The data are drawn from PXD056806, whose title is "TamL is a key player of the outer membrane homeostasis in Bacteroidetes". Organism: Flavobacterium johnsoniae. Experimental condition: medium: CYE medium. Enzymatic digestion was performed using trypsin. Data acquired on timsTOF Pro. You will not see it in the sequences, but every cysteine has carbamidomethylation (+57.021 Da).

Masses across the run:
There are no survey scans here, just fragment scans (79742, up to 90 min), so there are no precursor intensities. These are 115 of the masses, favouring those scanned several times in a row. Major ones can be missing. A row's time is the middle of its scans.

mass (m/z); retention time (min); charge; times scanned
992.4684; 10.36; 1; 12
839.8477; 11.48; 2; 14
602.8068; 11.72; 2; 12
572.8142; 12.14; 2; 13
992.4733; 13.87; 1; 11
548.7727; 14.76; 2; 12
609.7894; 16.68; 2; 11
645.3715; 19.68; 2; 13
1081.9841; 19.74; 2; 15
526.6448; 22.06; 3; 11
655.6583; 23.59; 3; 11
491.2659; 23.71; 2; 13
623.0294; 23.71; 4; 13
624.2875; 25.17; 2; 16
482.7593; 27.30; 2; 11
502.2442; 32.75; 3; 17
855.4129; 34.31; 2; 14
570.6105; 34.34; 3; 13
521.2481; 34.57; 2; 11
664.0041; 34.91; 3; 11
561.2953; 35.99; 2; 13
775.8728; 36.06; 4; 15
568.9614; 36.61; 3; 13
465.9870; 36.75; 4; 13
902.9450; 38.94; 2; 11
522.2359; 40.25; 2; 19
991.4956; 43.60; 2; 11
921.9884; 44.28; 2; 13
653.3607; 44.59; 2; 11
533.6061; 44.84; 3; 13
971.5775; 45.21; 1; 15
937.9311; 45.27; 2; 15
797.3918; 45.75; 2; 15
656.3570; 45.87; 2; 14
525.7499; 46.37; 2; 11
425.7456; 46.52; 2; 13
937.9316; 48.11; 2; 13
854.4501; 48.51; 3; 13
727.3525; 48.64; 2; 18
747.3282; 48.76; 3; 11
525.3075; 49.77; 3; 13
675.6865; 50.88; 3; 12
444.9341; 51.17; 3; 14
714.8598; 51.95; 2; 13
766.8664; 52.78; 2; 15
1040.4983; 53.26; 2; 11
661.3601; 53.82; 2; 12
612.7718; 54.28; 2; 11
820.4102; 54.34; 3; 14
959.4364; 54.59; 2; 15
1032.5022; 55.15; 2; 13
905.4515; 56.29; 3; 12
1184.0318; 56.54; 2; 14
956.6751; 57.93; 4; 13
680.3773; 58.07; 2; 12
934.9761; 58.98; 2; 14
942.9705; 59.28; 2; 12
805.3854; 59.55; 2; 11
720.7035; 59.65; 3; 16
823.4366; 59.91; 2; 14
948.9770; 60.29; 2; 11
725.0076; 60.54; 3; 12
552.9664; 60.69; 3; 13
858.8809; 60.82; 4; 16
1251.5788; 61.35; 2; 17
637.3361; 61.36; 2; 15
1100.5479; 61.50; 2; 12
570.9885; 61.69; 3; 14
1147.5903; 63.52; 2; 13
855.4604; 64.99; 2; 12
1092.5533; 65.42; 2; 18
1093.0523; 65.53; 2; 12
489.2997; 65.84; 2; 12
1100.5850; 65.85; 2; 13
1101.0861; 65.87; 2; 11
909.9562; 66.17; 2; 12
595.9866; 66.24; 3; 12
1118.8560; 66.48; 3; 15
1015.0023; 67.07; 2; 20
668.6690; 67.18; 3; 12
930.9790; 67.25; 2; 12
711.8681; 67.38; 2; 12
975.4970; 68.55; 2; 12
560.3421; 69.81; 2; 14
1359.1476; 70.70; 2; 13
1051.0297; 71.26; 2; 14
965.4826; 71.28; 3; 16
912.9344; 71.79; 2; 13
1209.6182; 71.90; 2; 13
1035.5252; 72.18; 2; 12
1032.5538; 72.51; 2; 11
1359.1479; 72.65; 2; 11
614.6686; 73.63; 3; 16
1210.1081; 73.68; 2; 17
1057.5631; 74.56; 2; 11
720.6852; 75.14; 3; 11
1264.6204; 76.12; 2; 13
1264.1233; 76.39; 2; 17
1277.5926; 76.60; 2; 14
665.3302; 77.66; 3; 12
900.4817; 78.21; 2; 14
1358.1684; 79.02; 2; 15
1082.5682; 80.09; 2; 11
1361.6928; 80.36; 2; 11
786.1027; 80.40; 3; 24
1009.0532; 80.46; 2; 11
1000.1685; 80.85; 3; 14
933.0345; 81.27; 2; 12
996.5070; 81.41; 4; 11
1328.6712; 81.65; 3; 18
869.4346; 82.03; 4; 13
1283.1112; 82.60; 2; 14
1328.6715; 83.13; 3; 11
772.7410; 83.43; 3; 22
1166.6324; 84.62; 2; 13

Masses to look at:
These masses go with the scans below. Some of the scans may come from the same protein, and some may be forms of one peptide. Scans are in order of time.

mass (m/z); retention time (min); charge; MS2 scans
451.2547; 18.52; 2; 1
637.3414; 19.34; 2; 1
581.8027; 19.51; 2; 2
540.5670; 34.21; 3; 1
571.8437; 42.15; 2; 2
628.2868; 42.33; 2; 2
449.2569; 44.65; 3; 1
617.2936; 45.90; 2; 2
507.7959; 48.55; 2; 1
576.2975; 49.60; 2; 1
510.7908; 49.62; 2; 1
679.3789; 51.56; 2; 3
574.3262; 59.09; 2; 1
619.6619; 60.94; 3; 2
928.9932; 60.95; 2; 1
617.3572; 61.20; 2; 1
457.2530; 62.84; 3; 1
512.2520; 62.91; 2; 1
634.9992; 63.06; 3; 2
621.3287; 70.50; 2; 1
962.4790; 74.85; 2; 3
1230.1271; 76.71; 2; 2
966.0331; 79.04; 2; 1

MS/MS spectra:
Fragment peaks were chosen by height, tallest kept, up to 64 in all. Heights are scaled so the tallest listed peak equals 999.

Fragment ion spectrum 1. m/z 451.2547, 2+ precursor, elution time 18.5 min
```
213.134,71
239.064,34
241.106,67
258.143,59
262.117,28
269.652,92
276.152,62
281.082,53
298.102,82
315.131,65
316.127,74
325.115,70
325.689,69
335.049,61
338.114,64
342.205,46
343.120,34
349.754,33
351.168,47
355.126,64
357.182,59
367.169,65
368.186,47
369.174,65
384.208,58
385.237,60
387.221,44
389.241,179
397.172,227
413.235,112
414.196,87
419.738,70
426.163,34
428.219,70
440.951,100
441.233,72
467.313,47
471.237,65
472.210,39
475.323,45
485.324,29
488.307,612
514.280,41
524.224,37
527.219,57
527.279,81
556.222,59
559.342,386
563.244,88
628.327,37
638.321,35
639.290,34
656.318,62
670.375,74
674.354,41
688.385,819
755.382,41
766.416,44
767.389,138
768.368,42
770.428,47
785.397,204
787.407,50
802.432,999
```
Assignments:
276.15,y2+ +EK
389.24,y3+ +L
488.31,y4+ +V
559.34,y5+ +A
688.39,y6+ +E
802.43,y7+ +N
414.20,b4+
755.38,b7+ +VLE
258.14,y2-H2O+
670.38,y6-H2O+
785.40,y7-NH3+
397.17,b4-NH3+
315.13,int NEA
413.24,int EAVL
First choice: VNEAVLEK, probability 0.99

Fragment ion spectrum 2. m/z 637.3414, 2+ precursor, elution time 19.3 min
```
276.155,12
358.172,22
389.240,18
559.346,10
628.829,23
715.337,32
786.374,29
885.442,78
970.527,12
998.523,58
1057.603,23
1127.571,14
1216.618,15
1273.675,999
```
Compared with scan 1, this peptide measures about 372.17 Da heavier. Shared peaks include scan 1's y2+, y3+ and y5+. Shifted by that mass: scan 1's b4+ to 786.37 (b7+ here), b7+ to 1127.57 (b10+ here).
Assignments:
276.16,y2+ +EK
389.24,y3+ +L
559.35,y5+ +AV
1057.60,y9+
715.34,b6+
358.17,b6++
786.37,b7+ +A
885.44,b8+ +V
998.52,b9+ +L
1127.57,b10+ +E
970.53,a9+
628.83,precursor-NH3++
1273.68,precursor+
First choice: TDRVNEAVLEK, probability 0.99

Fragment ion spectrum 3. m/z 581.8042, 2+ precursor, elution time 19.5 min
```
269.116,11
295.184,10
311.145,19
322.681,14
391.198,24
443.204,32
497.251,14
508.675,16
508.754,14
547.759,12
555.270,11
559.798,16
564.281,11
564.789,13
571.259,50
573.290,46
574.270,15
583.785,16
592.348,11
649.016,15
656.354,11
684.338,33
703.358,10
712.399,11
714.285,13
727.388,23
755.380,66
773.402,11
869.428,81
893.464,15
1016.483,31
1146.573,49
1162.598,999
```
Assignments:
592.35,y5+
443.20,b4+
571.26,b5+ +Q
684.34,b6+ +L
755.38,b7+ +A
869.43,b8+ +N
1016.48,b9+ +F
508.75,b9++
391.20,y3-NH3+
311.15,b3-NH3+
656.35,a6+
727.39,a7+
573.29,precursor-NH3++
1162.60,precursor+
First choice: NRGDQLANFK, probability 0.99

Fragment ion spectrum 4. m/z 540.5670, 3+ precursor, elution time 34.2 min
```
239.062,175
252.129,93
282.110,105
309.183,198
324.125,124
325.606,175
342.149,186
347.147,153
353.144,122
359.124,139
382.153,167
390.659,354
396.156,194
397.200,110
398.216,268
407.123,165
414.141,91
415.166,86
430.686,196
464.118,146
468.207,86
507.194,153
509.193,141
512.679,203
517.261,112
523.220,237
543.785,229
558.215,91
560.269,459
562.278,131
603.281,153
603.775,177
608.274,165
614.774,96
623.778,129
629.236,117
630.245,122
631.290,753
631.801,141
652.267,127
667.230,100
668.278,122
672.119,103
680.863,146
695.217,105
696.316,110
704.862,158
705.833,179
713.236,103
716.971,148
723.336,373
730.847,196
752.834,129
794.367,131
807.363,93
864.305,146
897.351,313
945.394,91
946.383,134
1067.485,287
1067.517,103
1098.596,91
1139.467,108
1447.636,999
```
Assignments:
560.27,y4+
723.34,y5+ +Y
794.37,y6+ +A
1067.49,y8+ +CL
631.29,y10++ +GH
1447.64,y12+ +GE
752.83,y13++ +G
359.12,b4+
713.24,b7+ +GHC
897.35,b9+ +LA
695.22,b7-H2O+
468.21,int GHCL
First choice: DGGEGHCLAYYSYK, probability 0.99

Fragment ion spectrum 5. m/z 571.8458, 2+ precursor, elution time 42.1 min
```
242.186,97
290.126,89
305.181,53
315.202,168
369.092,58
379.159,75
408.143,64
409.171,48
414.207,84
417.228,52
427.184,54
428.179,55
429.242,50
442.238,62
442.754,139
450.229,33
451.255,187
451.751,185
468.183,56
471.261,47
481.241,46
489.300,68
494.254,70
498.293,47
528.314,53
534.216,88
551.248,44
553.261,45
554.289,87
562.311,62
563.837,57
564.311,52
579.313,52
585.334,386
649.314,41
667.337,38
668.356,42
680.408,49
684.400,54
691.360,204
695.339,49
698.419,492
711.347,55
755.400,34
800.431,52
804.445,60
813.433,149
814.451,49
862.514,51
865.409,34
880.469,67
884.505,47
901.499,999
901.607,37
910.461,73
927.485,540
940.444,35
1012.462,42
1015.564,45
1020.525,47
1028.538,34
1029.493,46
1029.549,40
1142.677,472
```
Assignments:
305.18,y3+ +SAK
489.30,y5+ +IA
691.36,y7+ +SD
804.45,y8+ +L
901.50,y9+ +P
451.26,y9++
242.19,b2+ +KL
1142.68,precursor+
First choice: KLPLSDIASAK, probability 0.99

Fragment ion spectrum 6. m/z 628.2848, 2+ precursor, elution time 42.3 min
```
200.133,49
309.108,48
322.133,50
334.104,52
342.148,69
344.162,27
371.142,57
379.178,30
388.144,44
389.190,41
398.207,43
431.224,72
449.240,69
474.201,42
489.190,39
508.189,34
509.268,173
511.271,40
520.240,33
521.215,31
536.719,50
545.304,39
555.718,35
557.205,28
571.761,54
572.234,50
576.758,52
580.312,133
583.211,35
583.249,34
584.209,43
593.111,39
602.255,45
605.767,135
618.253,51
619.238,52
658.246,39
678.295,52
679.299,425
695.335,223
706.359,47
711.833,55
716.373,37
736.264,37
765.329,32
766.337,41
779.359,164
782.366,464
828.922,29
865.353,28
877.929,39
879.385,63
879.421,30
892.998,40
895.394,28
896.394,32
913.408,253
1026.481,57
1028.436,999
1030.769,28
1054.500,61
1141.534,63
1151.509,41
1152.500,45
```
Assignments:
509.27,y4+
580.31,y5+ +A
695.34,y6+ +D
782.37,y7+ +S
913.41,y8+ +M
1028.44,y9+ +D
474.20,b4+
895.39,y8-H2O+
658.25,b6-H2O+
334.10,int DMS
388.14,int SDAN
First choice: NLDMSDANTFK, probability 0.99

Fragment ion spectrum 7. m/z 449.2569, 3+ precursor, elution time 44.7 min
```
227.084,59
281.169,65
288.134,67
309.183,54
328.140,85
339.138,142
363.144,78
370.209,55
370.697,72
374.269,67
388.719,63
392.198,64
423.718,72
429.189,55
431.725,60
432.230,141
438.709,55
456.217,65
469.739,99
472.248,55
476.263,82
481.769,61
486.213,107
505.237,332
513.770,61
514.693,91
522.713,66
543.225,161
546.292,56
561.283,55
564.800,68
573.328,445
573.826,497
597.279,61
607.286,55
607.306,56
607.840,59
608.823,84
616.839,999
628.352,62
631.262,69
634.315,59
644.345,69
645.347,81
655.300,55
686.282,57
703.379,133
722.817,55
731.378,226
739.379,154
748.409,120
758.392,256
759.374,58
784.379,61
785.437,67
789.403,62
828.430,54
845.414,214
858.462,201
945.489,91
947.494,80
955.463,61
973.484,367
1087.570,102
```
Assignments:
785.44,y7+
573.33,y10++ +FGR
616.84,y11++ +S
607.84,y11-H2O++
573.83,y10++ isotope
First choice: LSFGRPSVNQLK, probability 0.45

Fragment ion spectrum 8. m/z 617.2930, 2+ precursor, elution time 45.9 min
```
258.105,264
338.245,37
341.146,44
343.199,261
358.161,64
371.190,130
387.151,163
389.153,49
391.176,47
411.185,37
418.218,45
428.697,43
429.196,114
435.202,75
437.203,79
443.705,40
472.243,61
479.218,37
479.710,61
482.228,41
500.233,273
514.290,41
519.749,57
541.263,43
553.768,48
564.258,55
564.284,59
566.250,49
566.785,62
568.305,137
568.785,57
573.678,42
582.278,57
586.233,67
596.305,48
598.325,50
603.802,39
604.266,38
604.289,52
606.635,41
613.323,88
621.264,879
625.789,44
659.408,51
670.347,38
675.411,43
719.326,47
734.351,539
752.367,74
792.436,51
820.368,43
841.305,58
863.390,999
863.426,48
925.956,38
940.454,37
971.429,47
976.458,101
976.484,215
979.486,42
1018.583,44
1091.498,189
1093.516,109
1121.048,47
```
Assignments:
435.20,y3+ +MER
621.26,y5+ +GE
734.35,y6+ +I
863.39,y7+ +E
976.48,y8+ +I
1091.50,y9+ +D
258.11,b3+ +AAD
371.19,b4+ +I
500.23,b5+ +E
613.32,b6+ +I
670.35,b7+ +G
482.23,b5-H2O+
343.20,a4+
358.16,int DIE
429.20,int ADIE
First choice: AADIEIGEMER, probability 0.99

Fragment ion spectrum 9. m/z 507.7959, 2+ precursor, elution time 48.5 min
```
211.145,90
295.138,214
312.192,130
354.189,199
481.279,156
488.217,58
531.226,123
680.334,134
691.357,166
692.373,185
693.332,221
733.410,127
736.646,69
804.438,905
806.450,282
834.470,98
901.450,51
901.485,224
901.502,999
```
Compared with scan 5, this peptide measures about 128.10 Da lighter. Shared peaks include that scan's y7+, y8+ and y9+.
Assignments:
691.36,y7+
804.44,y8+ +L
901.50,y9+ +P
211.15,b2+ +LP
First choice: LPLSDIASAK, probability 0.90

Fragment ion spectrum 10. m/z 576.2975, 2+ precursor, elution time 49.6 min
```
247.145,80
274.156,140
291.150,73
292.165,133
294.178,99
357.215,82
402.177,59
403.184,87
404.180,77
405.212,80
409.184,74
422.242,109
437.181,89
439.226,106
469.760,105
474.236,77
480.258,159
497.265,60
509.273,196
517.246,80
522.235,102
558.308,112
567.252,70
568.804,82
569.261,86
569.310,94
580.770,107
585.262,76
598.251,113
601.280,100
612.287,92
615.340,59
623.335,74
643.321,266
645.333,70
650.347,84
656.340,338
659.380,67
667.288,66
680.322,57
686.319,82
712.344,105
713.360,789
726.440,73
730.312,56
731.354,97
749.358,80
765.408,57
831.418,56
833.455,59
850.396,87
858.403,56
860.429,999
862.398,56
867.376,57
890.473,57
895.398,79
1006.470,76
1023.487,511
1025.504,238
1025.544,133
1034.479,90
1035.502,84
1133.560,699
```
Assignments:
294.18,y2+ +FK
422.24,y3+ +Q
509.27,y4+ +S
656.34,y5+ +F
713.36,y6+ +G
860.43,y7+ +F
1023.49,y8+ +Y
292.17,b2+ +KY
439.23,b3+ +F
643.32,b5+ +GF
858.40,b7+ +SQ
405.21,y3-NH3+
1006.47,y8-NH3+
274.16,b2-H2O+
712.34,b6-H2O+
First choice: KYFGFSQFK, probability 0.99

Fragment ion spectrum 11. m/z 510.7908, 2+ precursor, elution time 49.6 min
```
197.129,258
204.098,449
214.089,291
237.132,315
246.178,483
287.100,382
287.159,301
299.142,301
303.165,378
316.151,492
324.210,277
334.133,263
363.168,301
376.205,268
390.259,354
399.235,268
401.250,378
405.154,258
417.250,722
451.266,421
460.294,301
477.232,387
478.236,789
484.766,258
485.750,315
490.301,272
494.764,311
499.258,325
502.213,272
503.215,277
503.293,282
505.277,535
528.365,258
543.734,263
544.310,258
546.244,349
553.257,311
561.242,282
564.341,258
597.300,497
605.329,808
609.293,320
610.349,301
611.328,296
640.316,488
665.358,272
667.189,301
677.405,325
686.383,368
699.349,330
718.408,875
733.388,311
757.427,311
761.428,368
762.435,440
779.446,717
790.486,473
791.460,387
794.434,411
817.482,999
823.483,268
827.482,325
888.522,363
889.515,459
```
Assignments:
204.10,y2+ +AN
303.17,y3+ +V
718.41,b6+
817.48,b7+ +V
888.52,b8+ +A
502.21,y5-NH3+
First choice: IKFISEVAN, probability 0.90

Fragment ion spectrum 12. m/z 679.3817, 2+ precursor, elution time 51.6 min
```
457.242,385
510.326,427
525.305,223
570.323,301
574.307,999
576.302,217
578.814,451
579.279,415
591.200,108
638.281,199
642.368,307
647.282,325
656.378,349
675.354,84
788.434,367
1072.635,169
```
Assignments:
574.31,y5+
675.35,y6+ +T
788.43,y7+ +I
457.24,b5+
570.32,b6+ +I
578.81,y11-NH3++
First choice: AIQSGIITPQAMK, probability 0.90

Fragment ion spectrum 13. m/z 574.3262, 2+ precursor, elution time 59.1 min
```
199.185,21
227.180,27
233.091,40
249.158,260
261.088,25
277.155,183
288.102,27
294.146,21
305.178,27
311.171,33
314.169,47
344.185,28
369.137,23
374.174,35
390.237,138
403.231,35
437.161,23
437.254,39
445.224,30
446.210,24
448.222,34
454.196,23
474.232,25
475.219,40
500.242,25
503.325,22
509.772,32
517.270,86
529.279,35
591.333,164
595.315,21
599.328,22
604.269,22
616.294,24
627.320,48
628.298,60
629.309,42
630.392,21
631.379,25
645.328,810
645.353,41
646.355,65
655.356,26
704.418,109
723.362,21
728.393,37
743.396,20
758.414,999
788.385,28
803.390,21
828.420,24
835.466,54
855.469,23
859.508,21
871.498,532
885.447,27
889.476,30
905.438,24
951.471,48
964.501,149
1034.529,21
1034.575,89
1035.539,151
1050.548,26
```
Assignments:
403.23,y3+ +IDR
517.27,y4+ +N
645.33,y5+ +Q
758.41,y6+ +I
871.50,y7+ +I
1034.58,y8+ +Y
277.16,b2+ +LY
390.24,b3+ +I
503.33,b4+ +I
631.38,b5+ +Q
500.24,y4-NH3+
627.32,y5-H2O+
628.30,y5-NH3+
314.17,y5-H2O++
728.39,b6-NH3+
249.16,a2+
First choice: LYIIQNIDR, probability 0.99
Further peaks fit a co-eluting peptide: LAEMITEITK (2+, m/z 574.81): y5+ 591.33, y6+ 704.42, b7+ 788.39, y8+ 964.50, y9+ 1035.54

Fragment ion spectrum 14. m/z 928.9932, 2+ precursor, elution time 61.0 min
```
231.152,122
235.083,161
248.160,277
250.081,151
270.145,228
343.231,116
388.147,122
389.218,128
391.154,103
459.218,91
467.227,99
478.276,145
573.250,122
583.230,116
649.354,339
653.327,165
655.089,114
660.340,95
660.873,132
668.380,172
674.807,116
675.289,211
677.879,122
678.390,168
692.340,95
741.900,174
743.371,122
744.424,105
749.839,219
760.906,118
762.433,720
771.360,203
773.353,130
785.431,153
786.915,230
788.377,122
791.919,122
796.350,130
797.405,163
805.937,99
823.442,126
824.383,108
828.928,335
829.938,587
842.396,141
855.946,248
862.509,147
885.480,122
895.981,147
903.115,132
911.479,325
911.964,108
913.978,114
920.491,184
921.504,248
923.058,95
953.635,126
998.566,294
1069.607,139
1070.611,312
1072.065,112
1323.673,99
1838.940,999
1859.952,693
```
Assignments:
248.16,y2+ +TK
649.35,y6+
762.43,y7+ +L
998.57,y9+ +HV
1069.61,y10+ +A
741.90,y14++
785.43,y15++ +S
828.93,y16++ +S
885.48,y17++ +L
675.29,b7+
788.38,b8+ +I
855.95,b17++
343.23,y3-H2O+
744.42,y7-H2O+
668.38,y13-H2O++
270.15,b3-H2O+
771.36,b8-NH3+
842.40,b9-NH3+
653.33,b13-NH3++
920.49,precursor-NH3++
388.15,int SENG
First choice: SLSSENGIAHVLNSSLTK, probability 0.99

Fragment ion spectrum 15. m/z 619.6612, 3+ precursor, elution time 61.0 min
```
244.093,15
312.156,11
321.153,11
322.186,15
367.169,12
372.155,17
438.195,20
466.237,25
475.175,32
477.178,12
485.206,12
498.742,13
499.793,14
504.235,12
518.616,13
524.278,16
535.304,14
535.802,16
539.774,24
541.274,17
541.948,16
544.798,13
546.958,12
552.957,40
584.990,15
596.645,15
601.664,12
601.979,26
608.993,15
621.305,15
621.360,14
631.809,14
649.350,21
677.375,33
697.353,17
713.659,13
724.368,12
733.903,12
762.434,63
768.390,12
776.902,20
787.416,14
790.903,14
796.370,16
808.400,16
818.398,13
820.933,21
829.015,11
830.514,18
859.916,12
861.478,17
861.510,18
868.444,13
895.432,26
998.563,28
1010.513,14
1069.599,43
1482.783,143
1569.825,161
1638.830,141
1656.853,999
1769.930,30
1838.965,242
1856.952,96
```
Same neutral mass as scan 14, in a different charge state and at about the same time. Shared peaks include that scan's y6+, y7+, y9+ and y10+.
Assignments:
535.30,y5+
649.35,y6+ +N
762.43,y7+ +L
861.51,y8+ +V
998.56,y9+ +H
499.79,y9++
1069.60,y10+ +A
677.38,y13++ +NGI
1482.78,y14+ +E
1569.83,y15+ +S
1656.85,y16+ +S
552.96,y16+++
1769.93,y17+ +L
504.24,b5+
498.74,b10++
776.90,y15-NH3++
1638.83,y16-H2O+
244.09,int EN
322.19,int IAH
First choice: SLSSENGIAHVLNSSLTK, probability 0.99

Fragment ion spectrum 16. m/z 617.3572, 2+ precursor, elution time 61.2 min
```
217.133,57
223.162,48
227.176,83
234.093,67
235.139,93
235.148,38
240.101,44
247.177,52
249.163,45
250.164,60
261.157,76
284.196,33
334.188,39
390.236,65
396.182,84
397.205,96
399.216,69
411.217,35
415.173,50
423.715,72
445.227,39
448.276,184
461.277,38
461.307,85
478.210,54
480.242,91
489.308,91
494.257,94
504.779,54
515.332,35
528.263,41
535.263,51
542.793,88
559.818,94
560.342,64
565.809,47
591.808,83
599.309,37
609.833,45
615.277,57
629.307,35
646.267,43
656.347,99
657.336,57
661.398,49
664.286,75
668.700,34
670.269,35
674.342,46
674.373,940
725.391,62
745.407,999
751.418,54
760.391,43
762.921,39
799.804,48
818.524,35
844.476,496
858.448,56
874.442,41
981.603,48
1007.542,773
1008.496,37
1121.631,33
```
Assignments:
448.28,y4+
674.37,y6+ +PE
745.41,y7+ +A
844.48,y8+ +V
1007.54,y9+ +Y
227.18,b2+ +LL
390.24,b3+ +Y
489.31,b4+ +V
560.34,b5+ +A
657.34,y6-NH3+
397.21,int VAPE
528.26,int PESLT
First choice: LLYVAPESLTK, probability 0.99

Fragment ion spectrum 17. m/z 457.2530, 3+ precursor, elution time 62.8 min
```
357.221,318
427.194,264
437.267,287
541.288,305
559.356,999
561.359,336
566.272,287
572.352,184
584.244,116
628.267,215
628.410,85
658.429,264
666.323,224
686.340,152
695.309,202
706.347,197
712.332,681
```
Assignments:
559.36,y5+
658.43,y6+ +V
712.33,b6+
357.22,y3-H2O+
695.31,b6-NH3+
First choice: KYGSEFVALISR, probability 0.60

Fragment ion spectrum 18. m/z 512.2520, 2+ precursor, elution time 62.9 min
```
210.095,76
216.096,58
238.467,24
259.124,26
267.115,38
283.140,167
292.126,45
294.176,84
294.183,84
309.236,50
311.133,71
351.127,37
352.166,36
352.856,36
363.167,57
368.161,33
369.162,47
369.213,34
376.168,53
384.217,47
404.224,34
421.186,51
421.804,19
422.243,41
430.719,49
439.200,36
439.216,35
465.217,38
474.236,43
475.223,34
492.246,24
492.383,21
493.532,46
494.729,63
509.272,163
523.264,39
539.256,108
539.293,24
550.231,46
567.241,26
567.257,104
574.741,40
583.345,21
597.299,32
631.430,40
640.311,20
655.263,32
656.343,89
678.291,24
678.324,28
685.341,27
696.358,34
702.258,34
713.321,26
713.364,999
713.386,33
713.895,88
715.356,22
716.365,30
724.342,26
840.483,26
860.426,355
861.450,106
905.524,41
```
Relative to scan 10, the neutral mass is about 128.09 Da lighter. Shared peaks include scan 10's y2+, y3+, y4+, y5+, y6+ and y7+.
Assignments:
294.18,y2+ +FK
422.24,y3+ +Q
509.27,y4+ +S
656.34,y5+ +F
713.36,y6+ +G
860.43,y7+ +F
430.72,y7++
368.16,b3+ +YFG
492.25,y4-NH3+
283.14,a2+
352.17,int FGF
363.17,int FSQ
439.20,int FGFS
First choice: YFGFSQFK, probability 0.99

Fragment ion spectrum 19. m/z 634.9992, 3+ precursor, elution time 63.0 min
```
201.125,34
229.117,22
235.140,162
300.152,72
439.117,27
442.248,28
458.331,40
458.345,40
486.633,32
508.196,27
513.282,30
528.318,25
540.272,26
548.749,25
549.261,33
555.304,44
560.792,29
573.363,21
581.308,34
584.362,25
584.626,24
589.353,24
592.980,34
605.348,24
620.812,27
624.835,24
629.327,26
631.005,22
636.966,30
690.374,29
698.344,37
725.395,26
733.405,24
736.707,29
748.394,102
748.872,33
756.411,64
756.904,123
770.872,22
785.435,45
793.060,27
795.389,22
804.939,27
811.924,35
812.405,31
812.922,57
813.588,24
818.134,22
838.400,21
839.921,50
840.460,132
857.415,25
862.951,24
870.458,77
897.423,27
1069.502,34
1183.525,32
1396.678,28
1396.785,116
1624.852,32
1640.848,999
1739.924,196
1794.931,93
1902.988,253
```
Assignments:
458.33,y4+
573.36,y5+ +D
785.44,y7+ +PD
584.36,y10++ +IIR
1396.79,y12+ +ND
756.41,y13++ +D
1640.85,y14+ +E
1739.92,y15+ +V
870.46,y15++
690.37,y12-NH3++
811.92,y14-H2O++
812.41,y14-NH3++
770.87,b13-H2O++
235.14,a2+
629.33,precursor-NH3+++
1902.99,precursor+
201.13,int VE-CO
229.12,int VE
540.27,int PDDLV
First choice: YVEDNDIIRPDDLVVK, probability 0.99

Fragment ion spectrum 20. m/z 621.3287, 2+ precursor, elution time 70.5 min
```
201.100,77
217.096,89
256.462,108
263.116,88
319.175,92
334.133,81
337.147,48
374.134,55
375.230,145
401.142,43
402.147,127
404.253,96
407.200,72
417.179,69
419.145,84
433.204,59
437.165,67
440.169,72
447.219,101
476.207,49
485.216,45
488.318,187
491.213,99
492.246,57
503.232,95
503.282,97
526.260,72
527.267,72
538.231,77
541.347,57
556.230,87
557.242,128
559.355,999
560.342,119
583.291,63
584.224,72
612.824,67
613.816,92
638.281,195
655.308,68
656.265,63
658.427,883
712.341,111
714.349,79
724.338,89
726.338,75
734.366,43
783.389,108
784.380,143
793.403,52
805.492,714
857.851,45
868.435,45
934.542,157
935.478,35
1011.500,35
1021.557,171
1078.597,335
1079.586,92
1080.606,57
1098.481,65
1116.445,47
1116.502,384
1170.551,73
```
Assignments:
375.23,y3+ +ISR
488.32,y4+ +L
559.36,y5+ +A
658.43,y6+ +V
805.49,y7+ +F
934.54,y8+ +E
1021.56,y9+ +S
1078.60,y10+ +G
437.17,b4+
584.22,b5+ +F
541.35,y5-H2O+
612.82,precursor-NH3++
First choice: YGSEFVALISR, probability 0.99

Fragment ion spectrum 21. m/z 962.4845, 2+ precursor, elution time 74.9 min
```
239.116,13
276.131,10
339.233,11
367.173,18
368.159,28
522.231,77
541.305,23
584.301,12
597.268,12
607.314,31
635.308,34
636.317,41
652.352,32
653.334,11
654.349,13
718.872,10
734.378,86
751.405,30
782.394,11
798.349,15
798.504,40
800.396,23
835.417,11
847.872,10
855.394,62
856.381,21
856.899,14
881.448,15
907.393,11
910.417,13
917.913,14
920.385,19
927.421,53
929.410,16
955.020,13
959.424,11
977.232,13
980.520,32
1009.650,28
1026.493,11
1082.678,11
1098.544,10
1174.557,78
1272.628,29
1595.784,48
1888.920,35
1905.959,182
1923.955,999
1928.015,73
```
Assignments:
927.42,y9+
1026.49,y10+ +V
1272.63,y12+ +VF
652.35,b7+
751.41,b8+ +V
239.12,b2-H2O+
367.17,b4-H2O+
368.16,b4-NH3+
522.23,b6-NH3+
635.31,b7-NH3+
734.38,b8-NH3+
881.45,b9-NH3+
980.52,b10-NH3+
1923.96,precursor+
First choice: QQAGPGLVFVEGGTFTMGK, probability 0.60

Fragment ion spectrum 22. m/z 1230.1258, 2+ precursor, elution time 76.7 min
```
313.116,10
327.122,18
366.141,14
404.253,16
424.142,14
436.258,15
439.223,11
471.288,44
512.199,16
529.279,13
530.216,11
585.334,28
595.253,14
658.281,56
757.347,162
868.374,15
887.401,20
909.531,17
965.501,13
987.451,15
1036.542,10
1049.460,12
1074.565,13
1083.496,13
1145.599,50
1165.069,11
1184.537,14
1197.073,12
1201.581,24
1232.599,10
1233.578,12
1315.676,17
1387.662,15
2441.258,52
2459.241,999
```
Assignments:
471.29,y4+
585.33,y5+ +N
1074.57,y9+
1145.60,y10+ +A
965.50,y17++
530.22,b7+
658.28,b8+ +Q
757.35,b9+ +V
987.45,b11+ +ET
1201.58,b13+ +IT
868.37,b10-H2O+
1083.50,b12-NH3+
1184.54,b13-NH3+
2459.24,precursor+
First choice: GADASGAQVETITIADLNFNPNLK, probability 0.90

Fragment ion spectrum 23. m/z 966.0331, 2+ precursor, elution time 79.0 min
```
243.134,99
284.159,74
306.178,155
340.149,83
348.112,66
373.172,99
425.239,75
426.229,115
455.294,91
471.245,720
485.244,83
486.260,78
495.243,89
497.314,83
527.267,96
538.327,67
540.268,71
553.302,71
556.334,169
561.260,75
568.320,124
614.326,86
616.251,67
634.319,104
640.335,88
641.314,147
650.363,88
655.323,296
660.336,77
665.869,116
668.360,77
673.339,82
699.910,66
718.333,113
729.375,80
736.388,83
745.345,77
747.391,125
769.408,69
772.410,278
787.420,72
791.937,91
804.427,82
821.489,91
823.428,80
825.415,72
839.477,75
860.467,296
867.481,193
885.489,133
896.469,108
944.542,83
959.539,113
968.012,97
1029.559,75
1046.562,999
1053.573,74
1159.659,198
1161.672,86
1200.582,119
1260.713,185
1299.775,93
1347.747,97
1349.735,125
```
Assignments: none made
First choice: none found

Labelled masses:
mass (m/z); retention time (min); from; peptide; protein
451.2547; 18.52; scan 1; VNEAVLEK; gldJ
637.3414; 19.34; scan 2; TDRVNEAVLEK; gldJ
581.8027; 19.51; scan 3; NRGDQLANFK; gldJ
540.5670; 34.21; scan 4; DGGEGHCLAYYSYK; DNA helicase RecQ (A5FNA4)
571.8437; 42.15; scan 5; KLPLSDIASAK; DNA helicase RecQ (A5FNA4)
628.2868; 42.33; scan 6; NLDMSDANTFK; DNA helicase RecQ (A5FNA4)
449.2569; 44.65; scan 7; LSFGRPSVNQLK (only a guess); NAD(P)H dehydrogenase (Quinone) (A5FB81), if the peptide is right
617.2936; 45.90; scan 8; AADIEIGEMER; Biopolymer transport protein ExbB (A0A1M7D231)
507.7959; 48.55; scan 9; LPLSDIASAK; DNA helicase RecQ (A5FNA4)
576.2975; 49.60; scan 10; KYFGFSQFK; DNA helicase RecQ (A5FNA4)
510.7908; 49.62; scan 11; IKFISEVAN; DNA helicase RecQ (A5FNA4)
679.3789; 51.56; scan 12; AIQSGIITPQAMK; menA
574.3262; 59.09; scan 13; LYIIQNIDR; DNA helicase RecQ (A5FNA4)
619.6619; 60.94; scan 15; SLSSENGIAHVLNSSLTK; DNA helicase RecQ (A5FNA4)
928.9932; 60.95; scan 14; SLSSENGIAHVLNSSLTK; DNA helicase RecQ (A5FNA4)
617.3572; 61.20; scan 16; LLYVAPESLTK; DNA helicase RecQ (A5FNA4)
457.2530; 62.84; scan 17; KYGSEFVALISR (uncertain); DNA helicase RecQ (A5FNA4), if the peptide is right
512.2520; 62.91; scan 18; YFGFSQFK; DNA helicase RecQ (A5FNA4)
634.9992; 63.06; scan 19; YVEDNDIIRPDDLVVK; DNA helicase RecQ (A5FNA4)
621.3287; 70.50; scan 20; YGSEFVALISR; DNA helicase RecQ (A5FNA4)
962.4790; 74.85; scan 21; QQAGPGLVFVEGGTFTMGK (uncertain); gldJ, if the peptide is right
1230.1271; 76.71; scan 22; GADASGAQVETITIADLNFNPNLK; NAD(P)H dehydrogenase (Quinone) (A5FB81)
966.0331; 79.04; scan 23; unlabelled; -

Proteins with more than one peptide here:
- Scans 1, 2 and 3: 3 peptides of GldJ (gldJ, Q8KRM8). These scans cover residues 180-190 and 310-319 of its 561 residues. Scan 21 may belong here too.
- Scans 4, 5, 6, 9, 10, 11, 13, 14, 15, 16, 18, 19 and 20: 12 peptides of DNA helicase RecQ (Fjoh_0281, A5FNA4). These scans cover residues 14-22, 82-99, 116-126, 193-203, 329-342, 596-622, 632-651 and 723-731 of its 731 residues. Scan 17 may belong here too.